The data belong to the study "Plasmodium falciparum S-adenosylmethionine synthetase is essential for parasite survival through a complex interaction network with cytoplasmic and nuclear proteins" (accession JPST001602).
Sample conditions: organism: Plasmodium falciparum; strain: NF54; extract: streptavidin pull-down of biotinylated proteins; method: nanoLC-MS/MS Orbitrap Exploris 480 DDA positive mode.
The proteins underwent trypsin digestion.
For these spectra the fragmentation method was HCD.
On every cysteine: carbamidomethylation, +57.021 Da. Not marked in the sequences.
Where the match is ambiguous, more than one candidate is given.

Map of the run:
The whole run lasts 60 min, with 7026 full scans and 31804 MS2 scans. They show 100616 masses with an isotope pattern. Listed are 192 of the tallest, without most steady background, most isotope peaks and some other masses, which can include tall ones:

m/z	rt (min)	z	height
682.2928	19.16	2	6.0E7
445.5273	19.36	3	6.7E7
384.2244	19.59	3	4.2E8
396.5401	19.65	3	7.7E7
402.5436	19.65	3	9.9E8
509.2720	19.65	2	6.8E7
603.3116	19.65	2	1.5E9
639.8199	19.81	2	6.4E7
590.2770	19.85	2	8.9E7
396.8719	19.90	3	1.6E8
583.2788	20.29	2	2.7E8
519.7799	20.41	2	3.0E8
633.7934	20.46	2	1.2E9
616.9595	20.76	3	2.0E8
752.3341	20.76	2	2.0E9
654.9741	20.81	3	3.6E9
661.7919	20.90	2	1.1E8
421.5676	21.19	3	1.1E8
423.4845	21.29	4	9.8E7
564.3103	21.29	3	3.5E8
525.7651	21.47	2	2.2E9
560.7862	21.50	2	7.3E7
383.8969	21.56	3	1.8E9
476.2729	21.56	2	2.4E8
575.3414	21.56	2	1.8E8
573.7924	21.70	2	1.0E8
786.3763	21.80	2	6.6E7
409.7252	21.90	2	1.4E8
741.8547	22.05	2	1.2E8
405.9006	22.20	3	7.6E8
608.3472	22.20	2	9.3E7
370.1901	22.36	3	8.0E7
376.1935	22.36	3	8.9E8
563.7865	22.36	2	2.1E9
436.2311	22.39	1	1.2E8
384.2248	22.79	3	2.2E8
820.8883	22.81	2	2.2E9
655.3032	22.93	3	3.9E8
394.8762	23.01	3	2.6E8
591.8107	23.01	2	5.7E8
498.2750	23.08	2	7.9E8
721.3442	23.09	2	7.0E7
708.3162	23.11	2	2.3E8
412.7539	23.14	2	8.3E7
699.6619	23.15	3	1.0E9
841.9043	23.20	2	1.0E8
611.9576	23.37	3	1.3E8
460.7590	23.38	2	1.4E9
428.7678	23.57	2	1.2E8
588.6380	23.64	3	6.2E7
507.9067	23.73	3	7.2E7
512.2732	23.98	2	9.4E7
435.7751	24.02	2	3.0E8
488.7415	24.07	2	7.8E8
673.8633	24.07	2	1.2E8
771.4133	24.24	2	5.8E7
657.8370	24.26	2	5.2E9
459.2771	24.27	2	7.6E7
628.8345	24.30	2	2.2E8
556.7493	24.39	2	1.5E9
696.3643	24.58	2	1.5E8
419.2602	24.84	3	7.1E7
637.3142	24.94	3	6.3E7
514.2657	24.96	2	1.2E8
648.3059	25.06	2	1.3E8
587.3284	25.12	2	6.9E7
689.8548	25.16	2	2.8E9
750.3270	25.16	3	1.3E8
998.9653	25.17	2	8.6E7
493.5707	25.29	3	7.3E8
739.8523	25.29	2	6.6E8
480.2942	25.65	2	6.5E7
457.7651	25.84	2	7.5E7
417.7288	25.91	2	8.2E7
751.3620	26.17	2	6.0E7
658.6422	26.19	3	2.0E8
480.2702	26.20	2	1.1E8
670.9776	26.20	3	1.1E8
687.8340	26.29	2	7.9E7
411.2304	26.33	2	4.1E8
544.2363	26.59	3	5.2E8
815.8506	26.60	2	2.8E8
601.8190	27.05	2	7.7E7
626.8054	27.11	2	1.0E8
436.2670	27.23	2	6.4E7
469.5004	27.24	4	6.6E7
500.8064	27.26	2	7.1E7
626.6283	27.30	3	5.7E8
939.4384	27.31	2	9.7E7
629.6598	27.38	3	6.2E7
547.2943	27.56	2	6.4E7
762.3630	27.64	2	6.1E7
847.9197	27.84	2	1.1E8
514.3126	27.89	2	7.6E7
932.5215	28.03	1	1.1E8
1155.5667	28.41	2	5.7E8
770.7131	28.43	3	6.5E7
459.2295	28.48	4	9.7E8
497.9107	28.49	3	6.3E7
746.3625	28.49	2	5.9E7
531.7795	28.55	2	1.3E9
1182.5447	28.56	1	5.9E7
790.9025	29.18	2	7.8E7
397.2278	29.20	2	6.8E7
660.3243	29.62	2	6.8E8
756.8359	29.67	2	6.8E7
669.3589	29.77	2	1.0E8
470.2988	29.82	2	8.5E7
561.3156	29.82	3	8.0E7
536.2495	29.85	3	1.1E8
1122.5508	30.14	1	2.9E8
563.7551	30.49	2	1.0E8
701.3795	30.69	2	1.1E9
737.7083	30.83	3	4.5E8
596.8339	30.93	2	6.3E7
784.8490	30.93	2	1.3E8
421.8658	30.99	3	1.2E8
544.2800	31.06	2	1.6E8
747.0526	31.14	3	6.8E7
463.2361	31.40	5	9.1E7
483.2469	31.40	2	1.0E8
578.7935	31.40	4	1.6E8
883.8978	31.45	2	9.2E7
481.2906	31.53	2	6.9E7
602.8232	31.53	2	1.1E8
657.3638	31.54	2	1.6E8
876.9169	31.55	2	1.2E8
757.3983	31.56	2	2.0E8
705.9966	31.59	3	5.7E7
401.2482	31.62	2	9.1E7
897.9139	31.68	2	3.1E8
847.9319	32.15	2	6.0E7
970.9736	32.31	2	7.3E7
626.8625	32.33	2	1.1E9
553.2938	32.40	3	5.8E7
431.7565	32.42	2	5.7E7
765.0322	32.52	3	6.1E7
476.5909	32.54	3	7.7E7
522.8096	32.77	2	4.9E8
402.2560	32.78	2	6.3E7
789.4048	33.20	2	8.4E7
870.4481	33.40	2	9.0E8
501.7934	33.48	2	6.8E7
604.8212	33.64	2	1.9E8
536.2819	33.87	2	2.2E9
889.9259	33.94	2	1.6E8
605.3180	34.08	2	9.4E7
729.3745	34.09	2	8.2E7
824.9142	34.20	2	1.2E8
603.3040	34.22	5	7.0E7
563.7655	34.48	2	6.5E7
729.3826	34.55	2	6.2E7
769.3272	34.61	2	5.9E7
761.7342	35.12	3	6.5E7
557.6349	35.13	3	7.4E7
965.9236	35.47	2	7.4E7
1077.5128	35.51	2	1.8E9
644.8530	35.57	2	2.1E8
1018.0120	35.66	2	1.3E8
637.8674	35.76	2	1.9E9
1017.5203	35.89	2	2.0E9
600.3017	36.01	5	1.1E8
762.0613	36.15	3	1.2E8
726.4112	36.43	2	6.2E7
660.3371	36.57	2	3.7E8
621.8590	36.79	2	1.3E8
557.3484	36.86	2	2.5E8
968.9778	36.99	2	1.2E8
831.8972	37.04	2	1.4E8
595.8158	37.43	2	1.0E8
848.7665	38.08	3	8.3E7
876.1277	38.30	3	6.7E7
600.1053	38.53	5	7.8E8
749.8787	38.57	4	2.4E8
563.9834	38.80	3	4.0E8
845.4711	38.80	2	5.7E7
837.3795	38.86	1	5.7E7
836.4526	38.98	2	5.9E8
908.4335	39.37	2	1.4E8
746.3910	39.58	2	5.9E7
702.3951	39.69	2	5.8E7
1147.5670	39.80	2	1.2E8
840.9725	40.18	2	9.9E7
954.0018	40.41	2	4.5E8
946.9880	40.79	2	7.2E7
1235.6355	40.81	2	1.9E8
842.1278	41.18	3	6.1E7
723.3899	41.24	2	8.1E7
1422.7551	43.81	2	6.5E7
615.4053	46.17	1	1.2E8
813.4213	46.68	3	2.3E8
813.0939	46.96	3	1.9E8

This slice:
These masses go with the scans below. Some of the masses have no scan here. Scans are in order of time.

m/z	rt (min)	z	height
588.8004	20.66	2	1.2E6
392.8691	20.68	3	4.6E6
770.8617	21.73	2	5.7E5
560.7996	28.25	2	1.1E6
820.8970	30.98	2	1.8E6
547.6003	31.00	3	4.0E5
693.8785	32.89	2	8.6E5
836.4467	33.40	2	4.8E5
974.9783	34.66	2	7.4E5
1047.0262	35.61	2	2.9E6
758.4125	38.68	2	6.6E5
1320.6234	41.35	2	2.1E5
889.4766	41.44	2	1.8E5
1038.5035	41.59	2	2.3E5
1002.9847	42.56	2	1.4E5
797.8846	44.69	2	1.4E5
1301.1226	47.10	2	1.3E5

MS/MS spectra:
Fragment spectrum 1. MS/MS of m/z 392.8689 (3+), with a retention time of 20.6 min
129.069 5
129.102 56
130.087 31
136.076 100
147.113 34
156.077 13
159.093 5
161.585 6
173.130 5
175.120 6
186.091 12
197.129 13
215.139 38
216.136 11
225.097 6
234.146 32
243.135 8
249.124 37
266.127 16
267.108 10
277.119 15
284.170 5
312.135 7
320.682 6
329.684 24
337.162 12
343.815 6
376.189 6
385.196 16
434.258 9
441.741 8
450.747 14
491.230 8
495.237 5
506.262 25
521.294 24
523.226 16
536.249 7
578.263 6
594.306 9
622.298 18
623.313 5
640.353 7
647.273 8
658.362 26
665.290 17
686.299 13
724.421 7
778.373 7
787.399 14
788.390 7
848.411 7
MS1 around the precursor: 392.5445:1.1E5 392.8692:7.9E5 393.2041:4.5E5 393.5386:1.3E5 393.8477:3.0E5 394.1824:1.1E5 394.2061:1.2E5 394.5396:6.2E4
Peaks accounted for: 129.102 is y1-H2O | 215.139 is int EL-CO | 249.124 is a2 | 147.113 is y1 | 234.146 is y2 | 130.087 is y1-NH3 | 658.362 is y6 | 506.262 is y9-H2O++ | 329.684 is y6++ | 521.294 is y5 | 385.196 is y7-H2O++ | 277.119 is b2 | 787.399 is y7 | 450.747 is y8++ | 216.136 is y2-H2O | 267.108 is int EH | 434.258 is y4 | 441.741 is y8-H2O++ | 243.135 is int EL | 640.353 is y6-H2O | 225.097 is int HS
Best match: FELEHSSISK
ID confidence: 99%

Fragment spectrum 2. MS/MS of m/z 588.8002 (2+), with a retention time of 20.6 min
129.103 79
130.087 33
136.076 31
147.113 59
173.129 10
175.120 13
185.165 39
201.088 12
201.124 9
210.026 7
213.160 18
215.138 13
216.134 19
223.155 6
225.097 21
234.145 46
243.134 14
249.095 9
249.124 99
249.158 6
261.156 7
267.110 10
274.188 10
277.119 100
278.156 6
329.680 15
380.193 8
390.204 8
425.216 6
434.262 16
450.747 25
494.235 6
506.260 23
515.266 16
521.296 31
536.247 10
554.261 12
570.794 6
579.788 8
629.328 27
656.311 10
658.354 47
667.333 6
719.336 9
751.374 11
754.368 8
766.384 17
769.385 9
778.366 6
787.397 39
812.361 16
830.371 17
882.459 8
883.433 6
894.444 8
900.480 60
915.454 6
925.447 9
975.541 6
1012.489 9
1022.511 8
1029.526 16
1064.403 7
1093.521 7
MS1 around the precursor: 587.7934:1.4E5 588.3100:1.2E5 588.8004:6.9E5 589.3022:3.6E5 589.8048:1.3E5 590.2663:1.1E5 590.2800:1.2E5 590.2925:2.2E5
Same neutral mass as scan 1, at another charge and at about the same time. Shared peaks include that scan's y1, y2, y4, y5, y6, y6++, y7 and y8++.
Peaks accounted for: 277.119 is b2 | 249.124 is a2 | 129.103 is y1-H2O | 900.480 is y8 | 147.113 is y1 | 658.354 is y6 | 234.145 is y2 | 787.397 is y7 | 130.087 is y1-NH3 | 521.296 is y5 | 450.747 is y8++ | 506.260 is y9-H2O++ | 225.097 is int HS | 216.134 is y2-H2O | 830.371 is b7 | 1029.526 is y9 | 515.266 is y9++ | 434.262 is y4 | 812.361 is b7-H2O | 329.680 is y6++ | 243.134 is int EL | 215.138 is int EL-CO | 173.129 is int SI-CO | 656.311 is b5 | 267.110 is int EH | 769.385 is y7-H2O | 201.124 is int SI | 925.447 is b8-H2O | 390.204 is b3 | 380.193 is int LEH | 425.216 is int HSSI
Best match: FELEHSSISK
ID confidence: 99%

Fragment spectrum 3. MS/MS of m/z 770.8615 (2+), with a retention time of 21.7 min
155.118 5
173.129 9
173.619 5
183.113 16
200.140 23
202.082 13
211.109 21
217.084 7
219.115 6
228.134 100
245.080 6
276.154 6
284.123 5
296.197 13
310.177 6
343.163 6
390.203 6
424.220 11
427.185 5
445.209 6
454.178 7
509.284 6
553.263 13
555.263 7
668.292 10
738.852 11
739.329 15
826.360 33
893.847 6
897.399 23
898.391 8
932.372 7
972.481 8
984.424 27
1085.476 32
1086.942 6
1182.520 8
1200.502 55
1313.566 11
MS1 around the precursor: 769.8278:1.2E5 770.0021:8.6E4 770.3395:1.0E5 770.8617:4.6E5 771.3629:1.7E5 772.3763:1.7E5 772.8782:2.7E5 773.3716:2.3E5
Peaks accounted for: 228.134 is b2 | 1200.502 is y11 | 826.360 is y7 | 1085.476 is y10 | 984.424 is y9 | 897.399 is y8 | 200.140 is a2 | 211.109 is b2-NH3 | 739.329 is y6 | 553.263 is y4 | 424.220 is y3 | 668.292 is y5 | 217.084 is int DT | 245.080 is int DE | 310.177 is y2 | 343.163 is int NID
Best match: LNIDTSASADENYK
ID confidence: 99%

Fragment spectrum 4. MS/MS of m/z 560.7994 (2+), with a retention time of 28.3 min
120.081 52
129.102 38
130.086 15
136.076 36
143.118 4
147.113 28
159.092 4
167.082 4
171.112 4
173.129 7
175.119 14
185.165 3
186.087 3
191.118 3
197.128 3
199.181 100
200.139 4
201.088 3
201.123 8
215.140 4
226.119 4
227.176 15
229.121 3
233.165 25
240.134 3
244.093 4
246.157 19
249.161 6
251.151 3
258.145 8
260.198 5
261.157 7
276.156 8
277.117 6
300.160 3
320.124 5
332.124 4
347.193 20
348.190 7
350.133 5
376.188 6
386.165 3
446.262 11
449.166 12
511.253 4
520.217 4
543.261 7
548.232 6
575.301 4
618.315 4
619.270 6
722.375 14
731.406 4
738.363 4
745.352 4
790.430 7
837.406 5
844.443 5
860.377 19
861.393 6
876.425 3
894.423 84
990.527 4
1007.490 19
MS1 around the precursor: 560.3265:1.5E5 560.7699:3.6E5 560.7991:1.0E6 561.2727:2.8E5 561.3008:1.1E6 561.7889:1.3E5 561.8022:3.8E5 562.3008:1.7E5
Peaks accounted for: 199.181 is a2 | 894.423 is y8 | 120.081 is imm(F) | 129.102 is y1-H2O | 147.113 is y1 | 347.193 is y3 | 130.086 is y1-NH3 | 227.176 is b2 | 722.375 is y6 | 449.166 is int GDFE | 446.262 is y4 | 258.145 is y2-H2O | 276.156 is y2 | 277.117 is int FE | 376.188 is int FEV | 320.124 is int GDF | 837.406 is y7 | 171.112 is int IG | 575.301 is y5 | 143.118 is int IG-CO | 201.088 is int AE
Best match: LIGDFEVAEK
ID confidence: 99%

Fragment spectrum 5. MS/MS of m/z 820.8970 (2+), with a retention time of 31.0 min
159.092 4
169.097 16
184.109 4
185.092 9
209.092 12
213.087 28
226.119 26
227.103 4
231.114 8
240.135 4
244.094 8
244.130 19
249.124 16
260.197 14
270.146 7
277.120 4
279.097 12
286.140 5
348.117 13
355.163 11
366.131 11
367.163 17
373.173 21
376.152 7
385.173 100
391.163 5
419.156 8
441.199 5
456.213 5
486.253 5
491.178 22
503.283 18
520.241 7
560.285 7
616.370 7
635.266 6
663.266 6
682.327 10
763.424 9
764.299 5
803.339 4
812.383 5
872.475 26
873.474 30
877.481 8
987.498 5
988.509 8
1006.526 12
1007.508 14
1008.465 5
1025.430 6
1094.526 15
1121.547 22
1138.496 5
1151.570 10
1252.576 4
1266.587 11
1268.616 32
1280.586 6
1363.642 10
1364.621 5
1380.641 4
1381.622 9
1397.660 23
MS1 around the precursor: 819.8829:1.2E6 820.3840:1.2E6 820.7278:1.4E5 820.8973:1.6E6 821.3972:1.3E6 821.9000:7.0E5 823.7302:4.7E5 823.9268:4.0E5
Peaks accounted for: 1268.616 is y10 | 226.119 is b2-H2O | 1397.660 is y11 | 1121.547 is y9 | 373.173 is b3 | 244.130 is b2 | 503.283 is y4 | 260.197 is y2 | 1006.526 is y8 | 355.163 is b3-H2O | 988.509 is y8-H2O | 877.481 is y7 | 616.370 is y5 | 520.241 is b4 | 1025.430 is b8 | 635.266 is b5 | 486.253 is y4-NH3 | 391.163 is int ENF | 812.383 is precursor-NH3++ | 1138.496 is b9 | 227.103 is b2-NH3 | 1380.641 is y11-NH3
Best match: DKEFDENFINEIK
ID confidence: 99%

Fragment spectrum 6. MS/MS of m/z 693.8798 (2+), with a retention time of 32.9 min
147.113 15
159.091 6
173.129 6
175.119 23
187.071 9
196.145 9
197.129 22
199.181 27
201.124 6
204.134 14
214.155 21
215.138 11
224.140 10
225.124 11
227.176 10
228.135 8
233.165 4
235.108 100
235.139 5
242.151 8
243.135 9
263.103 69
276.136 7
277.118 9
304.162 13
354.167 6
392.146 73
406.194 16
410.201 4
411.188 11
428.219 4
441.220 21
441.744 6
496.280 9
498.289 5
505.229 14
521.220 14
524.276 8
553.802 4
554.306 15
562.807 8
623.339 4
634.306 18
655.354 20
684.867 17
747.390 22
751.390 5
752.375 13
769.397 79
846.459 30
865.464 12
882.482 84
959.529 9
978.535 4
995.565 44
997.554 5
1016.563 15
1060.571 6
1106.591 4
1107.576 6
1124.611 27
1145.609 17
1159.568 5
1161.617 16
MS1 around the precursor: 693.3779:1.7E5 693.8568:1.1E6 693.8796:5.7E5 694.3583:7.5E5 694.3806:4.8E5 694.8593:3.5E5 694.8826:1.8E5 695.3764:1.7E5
Peaks accounted for: 846.459 is y8 | 747.390 is y7 | 214.155 is a2 | 634.306 is y6 | 684.867 is precursor-H2O++ | 1145.609 is y11 | 406.194 is y4 | 1016.563 is y10 | 147.113 is y1 | 204.134 is y2 | 521.220 is y5 | 411.188 is b4-NH3 | 225.124 is b2-NH3 | 224.140 is b2-H2O | 242.151 is b2 | 524.276 is b5-NH3 | 354.167 is b3-NH3 | 428.219 is b4 | 623.339 is b6-NH3 | 410.201 is b4-H2O
Best match: QLEGIVILDSDGK
ID confidence: 99%

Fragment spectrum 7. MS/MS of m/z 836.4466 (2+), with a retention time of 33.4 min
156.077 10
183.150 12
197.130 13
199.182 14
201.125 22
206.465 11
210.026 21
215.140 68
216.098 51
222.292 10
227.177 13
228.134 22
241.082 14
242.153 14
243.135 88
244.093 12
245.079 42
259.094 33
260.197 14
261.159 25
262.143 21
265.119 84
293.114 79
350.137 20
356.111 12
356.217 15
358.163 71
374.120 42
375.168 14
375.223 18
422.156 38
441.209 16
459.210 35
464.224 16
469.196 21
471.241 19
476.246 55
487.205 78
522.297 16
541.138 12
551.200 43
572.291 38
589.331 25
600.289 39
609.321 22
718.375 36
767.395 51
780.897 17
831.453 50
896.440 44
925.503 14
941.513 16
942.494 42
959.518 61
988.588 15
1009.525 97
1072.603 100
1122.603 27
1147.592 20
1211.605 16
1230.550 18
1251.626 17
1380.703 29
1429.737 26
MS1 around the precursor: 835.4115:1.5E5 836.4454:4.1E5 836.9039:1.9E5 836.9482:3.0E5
Peaks accounted for: 1072.603 is y9 | 243.135 is b2 | 487.205 is b4 | 358.163 is b3 | 215.140 is a2 | 959.518 is y8 | 476.246 is y4 | 831.453 is y7 | 374.120 is int EDE | 942.494 is y8-NH3 | 600.289 is b5 | 572.291 is a5 | 718.375 is y6 | 459.210 is a4 | 589.331 is y5 | 261.159 is y2 | 469.196 is b4-H2O | 941.513 is y8-H2O | 356.217 is int EII | 356.111 is int EDE-H2O
Best match: LEDEIIQLEINTNK
ID confidence: 99%

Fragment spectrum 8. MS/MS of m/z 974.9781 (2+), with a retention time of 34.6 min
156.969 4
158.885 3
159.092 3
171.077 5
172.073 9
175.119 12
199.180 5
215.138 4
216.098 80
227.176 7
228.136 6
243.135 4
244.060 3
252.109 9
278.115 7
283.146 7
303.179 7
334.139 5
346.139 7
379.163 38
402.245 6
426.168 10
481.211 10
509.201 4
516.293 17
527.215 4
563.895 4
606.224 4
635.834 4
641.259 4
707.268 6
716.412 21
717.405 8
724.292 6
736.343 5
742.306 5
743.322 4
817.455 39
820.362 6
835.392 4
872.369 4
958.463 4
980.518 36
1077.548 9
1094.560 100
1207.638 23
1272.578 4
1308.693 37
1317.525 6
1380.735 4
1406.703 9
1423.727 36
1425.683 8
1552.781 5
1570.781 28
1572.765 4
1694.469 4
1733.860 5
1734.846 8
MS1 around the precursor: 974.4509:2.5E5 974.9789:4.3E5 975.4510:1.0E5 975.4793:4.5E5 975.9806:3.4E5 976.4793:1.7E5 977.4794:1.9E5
Peaks accounted for: 1094.560 is y9 | 216.098 is b2 | 817.455 is y7 | 379.163 is b3 | 1308.693 is y11 | 980.518 is y8 | 1423.727 is y12 | 1570.781 is y13 | 1207.638 is y10 | 716.412 is y6 | 516.293 is y4 | 175.119 is y1 | 426.168 is int YFD | 1406.703 is y12-NH3 | 278.115 is int NY | 724.292 is b6-H2O | 402.245 is y3 | 228.136 is int IN | 1733.860 is y14 | 1552.781 is y13-H2O | 742.306 is b6 | 509.201 is b4-NH3 | 641.259 is b5 | 215.138 is int TI | 527.215 is int YFDT
Best match: TNYFDTINYTSLNNIR
ID confidence: 99%

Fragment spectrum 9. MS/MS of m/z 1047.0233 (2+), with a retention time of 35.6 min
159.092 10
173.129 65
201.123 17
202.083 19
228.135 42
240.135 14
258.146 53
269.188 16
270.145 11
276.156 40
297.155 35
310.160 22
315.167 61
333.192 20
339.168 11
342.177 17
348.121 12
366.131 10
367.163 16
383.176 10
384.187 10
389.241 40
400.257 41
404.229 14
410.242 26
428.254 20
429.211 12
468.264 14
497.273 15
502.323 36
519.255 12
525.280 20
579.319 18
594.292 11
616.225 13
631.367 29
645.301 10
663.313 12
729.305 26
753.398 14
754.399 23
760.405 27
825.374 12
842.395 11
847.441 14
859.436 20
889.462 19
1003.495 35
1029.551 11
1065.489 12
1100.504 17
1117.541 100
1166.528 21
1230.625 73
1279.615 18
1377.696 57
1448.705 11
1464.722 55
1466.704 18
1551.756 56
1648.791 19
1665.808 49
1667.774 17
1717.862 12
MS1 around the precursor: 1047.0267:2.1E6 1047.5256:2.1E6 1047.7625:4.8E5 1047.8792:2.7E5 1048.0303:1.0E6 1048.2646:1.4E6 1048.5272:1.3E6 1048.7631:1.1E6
Peaks accounted for: 1117.541 is y9 | 1230.625 is y10 | 173.129 is a2 | 315.167 is b4 | 1377.696 is y11 | 1551.756 is y13 | 1464.722 is y12 | 258.146 is b3 | 1665.808 is y14 | 228.135 is int LN | 400.257 is a5 | 276.156 is y2 | 389.241 is y3 | 502.323 is y4 | 297.155 is b4-H2O | 1003.495 is y8 | 631.367 is y5 | 760.405 is y6 | 410.242 is b5-H2O | 428.254 is b5 | 202.083 is int NS | 889.462 is y7 | 1648.791 is y14-NH3 | 342.177 is int INN | 201.123 is b2 | 1100.504 is y9-NH3 | 240.135 is b3-H2O
Best match: SLGGLNSSFINNEEELIEK
ID confidence: 99%

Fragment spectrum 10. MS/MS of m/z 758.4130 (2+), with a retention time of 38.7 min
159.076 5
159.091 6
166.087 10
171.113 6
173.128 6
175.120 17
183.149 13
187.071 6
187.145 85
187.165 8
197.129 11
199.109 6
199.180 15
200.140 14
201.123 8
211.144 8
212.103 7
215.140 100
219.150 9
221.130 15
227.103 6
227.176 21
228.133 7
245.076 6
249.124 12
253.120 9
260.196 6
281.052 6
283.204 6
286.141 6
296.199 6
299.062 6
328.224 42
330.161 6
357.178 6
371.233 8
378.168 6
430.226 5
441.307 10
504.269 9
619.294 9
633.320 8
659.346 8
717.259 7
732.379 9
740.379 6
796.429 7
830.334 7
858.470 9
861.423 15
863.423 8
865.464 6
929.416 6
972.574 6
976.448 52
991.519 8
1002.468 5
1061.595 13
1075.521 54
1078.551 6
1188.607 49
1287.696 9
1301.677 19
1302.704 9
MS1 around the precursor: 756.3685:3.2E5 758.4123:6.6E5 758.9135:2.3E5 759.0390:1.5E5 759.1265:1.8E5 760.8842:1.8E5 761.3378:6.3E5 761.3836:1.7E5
Peaks accounted for: 215.140 is b2 | 187.145 is a2 | 1075.521 is y9 | 976.448 is y8 | 1188.607 is y10 | 328.224 is b3 | 227.176 is int LI | 1301.677 is y11 | 861.423 is y7 | 199.180 is int LI-CO | 197.129 is b2-H2O | 441.307 is b4 | 504.269 is y4 | 732.379 is y6 | 619.294 is y5 | 371.233 is y3-H2O | 260.196 is y2 | 245.076 is int DE
Best match: TLILVDEIDDEIK
ID confidence: 99%

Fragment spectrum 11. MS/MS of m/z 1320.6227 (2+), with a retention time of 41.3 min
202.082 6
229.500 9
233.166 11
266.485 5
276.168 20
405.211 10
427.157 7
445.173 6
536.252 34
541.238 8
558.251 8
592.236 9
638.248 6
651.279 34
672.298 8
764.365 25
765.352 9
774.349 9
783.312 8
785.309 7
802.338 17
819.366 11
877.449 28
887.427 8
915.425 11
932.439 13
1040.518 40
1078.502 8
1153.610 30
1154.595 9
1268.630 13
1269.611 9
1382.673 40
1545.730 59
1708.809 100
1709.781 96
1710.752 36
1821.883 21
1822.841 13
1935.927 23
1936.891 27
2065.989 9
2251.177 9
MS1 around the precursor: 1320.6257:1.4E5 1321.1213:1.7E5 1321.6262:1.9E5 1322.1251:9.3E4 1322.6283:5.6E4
Peaks accounted for: 1708.809 is y13 | 1545.730 is y12 | 1040.518 is y8 | 1382.673 is y11 | 536.252 is y4 | 651.279 is y5 | 1153.610 is y9 | 877.449 is y7 | 764.365 is y6 | 1935.927 is y15 | 1821.883 is y14 | 276.168 is y2 | 802.338 is b8-NH3 | 1268.630 is y10 | 915.425 is b9-NH3 | 819.366 is b8 | 233.166 is a2 | 405.211 is y3 | 445.173 is int SNEN | 202.082 is int SN
Best match: LFGGSNENIYYNDIYLLDMETR
ID confidence: 99%

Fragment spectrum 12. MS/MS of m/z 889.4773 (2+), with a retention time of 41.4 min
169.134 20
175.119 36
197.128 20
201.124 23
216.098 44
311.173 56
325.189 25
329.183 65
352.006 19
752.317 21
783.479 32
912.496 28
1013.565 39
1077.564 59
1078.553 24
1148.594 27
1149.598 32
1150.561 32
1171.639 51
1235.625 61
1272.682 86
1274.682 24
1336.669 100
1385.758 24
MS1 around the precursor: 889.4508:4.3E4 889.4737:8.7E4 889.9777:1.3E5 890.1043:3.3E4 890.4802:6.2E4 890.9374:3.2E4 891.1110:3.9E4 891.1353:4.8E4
Peaks accounted for: 1336.669 is y12 | 1272.682 is y12-CH4SO | 329.183 is b3 | 1235.625 is y11 | 1077.564 is y9 | 311.173 is b3-H2O | 1171.639 is y11-CH4SO | 216.098 is int SQ | 1013.565 is y9-CH4SO | 175.119 is y1 | 1149.598 is y10 13C | 1148.594 is y10 | 1385.758 is y13-CH4SO | 201.124 is b2
Best match: LSQITSATEAVEM(ox)ILR
ID confidence: 90%

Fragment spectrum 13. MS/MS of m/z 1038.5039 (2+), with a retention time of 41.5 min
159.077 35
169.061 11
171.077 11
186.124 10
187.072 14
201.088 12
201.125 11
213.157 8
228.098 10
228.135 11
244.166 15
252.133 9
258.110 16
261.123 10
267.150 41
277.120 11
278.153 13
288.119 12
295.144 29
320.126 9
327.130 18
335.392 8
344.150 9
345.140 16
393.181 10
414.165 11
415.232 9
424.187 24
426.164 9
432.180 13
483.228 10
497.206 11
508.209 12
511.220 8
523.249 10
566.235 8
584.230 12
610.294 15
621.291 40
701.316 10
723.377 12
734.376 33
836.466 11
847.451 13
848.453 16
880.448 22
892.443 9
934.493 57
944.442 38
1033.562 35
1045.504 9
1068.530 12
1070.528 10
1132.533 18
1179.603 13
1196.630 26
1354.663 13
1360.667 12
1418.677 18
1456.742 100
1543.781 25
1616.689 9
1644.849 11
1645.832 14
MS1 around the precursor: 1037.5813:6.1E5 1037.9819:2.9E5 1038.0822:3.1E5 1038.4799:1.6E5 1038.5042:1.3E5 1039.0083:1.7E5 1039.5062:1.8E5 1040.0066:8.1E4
Peaks accounted for: 1456.742 is y12 | 934.493 is y8 | 621.291 is y5 | 1033.562 is y9 | 159.077 is b2 | 734.376 is y6 | 1196.630 is y10 | 1543.781 is y13 | 424.187 is int PYY | 327.130 is b4-H2O | 345.140 is b4 | 258.110 is int AEG | 187.072 is int EG | 278.153 is y2 | 1179.603 is y10-NH3 | 847.451 is y7 | 432.180 is b5 | 201.088 is int AE | 723.377 is int PYYVSL | 288.119 is b3 | 508.209 is y4 | 169.061 is int EG-H2O | 201.125 is int SL | 414.165 is b5-H2O | 393.181 is y3 | 261.123 is y2-NH3 | 511.220 is int SPYY
Best match: SAEGSTSPYYVSLILDDMK
ID confidence: 99%

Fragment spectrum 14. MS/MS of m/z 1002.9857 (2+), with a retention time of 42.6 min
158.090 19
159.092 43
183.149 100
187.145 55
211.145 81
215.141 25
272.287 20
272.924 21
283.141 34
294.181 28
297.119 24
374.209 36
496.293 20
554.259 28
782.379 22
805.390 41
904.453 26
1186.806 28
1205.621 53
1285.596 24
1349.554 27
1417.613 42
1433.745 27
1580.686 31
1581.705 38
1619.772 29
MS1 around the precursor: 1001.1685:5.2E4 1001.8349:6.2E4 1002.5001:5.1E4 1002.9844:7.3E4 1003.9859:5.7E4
Peaks accounted for: 187.145 is a2 | 1417.613 is y11 | 374.209 is int PIY | 1580.686 is y12 | 554.259 is y4 | 294.181 is y2 | 215.141 is b2 | 782.379 is y6
Best match: TLPIYFEETEDIMEFK
ID confidence: 90%

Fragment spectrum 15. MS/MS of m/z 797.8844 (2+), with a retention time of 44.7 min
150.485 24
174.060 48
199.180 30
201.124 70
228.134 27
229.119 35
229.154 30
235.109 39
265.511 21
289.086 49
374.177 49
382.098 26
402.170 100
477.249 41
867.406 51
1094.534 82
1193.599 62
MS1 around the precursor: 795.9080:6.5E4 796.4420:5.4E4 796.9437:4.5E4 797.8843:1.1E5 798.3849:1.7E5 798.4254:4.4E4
Peaks accounted for: 402.170 is b3 | 1094.534 is y9 | 201.124 is int DI-CO | 1193.599 is y10 | 867.406 is y7 | 289.086 is b2 | 374.177 is a3 | 174.060 is b1 | 477.249 is y4 | 229.119 is int DI | 228.134 is int NI
Best match: (ac)-MDIVNINFESGWK
ID confidence: 99%

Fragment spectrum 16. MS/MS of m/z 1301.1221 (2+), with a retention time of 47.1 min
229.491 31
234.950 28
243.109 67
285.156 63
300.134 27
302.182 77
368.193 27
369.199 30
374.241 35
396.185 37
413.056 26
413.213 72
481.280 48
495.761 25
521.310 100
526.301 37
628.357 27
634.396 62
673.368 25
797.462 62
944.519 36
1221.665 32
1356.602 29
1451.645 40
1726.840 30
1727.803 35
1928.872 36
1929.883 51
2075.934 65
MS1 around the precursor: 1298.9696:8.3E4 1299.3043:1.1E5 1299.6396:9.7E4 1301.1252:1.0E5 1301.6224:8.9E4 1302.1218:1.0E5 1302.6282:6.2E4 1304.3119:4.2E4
Peaks accounted for: 521.310 is y4 | 413.213 is b4 | 243.109 is int NQ | 2075.934 is y16 | 285.156 is b3 | 797.462 is y6 | 634.396 is y5 | 1929.883 is y15 13C | 526.301 is b5 | 396.185 is b4-NH3 | 944.519 is y7 | 1928.872 is y15 | 374.241 is y3 | 1726.840 is y13 | 673.368 is b6
Best match: LGNQLFSDFQDDNYFYLFNLK
ID confidence: 99%

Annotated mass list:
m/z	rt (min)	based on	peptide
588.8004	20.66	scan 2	FELEHSSISK
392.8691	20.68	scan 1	FELEHSSISK
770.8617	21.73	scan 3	LNIDTSASADENYK
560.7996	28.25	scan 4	LIGDFEVAEK
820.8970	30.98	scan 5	DKEFDENFINEIK
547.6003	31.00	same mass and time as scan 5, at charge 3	DKEFDENFINEIK
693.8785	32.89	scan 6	QLEGIVILDSDGK
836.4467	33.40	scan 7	LEDEIIQLEINTNK
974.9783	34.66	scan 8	TNYFDTINYTSLNNIR
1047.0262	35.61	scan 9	SLGGLNSSFINNEEELIEK
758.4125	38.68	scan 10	TLILVDEIDDEIK
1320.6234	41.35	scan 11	LFGGSNENIYYNDIYLLDMETR
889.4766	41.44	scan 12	LSQITSATEAVEM(ox)ILR
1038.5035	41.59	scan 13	SAEGSTSPYYVSLILDDMK
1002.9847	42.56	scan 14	TLPIYFEETEDIMEFK
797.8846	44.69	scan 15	(ac)-MDIVNINFESGWK
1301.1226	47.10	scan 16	LGNQLFSDFQDDNYFYLFNLK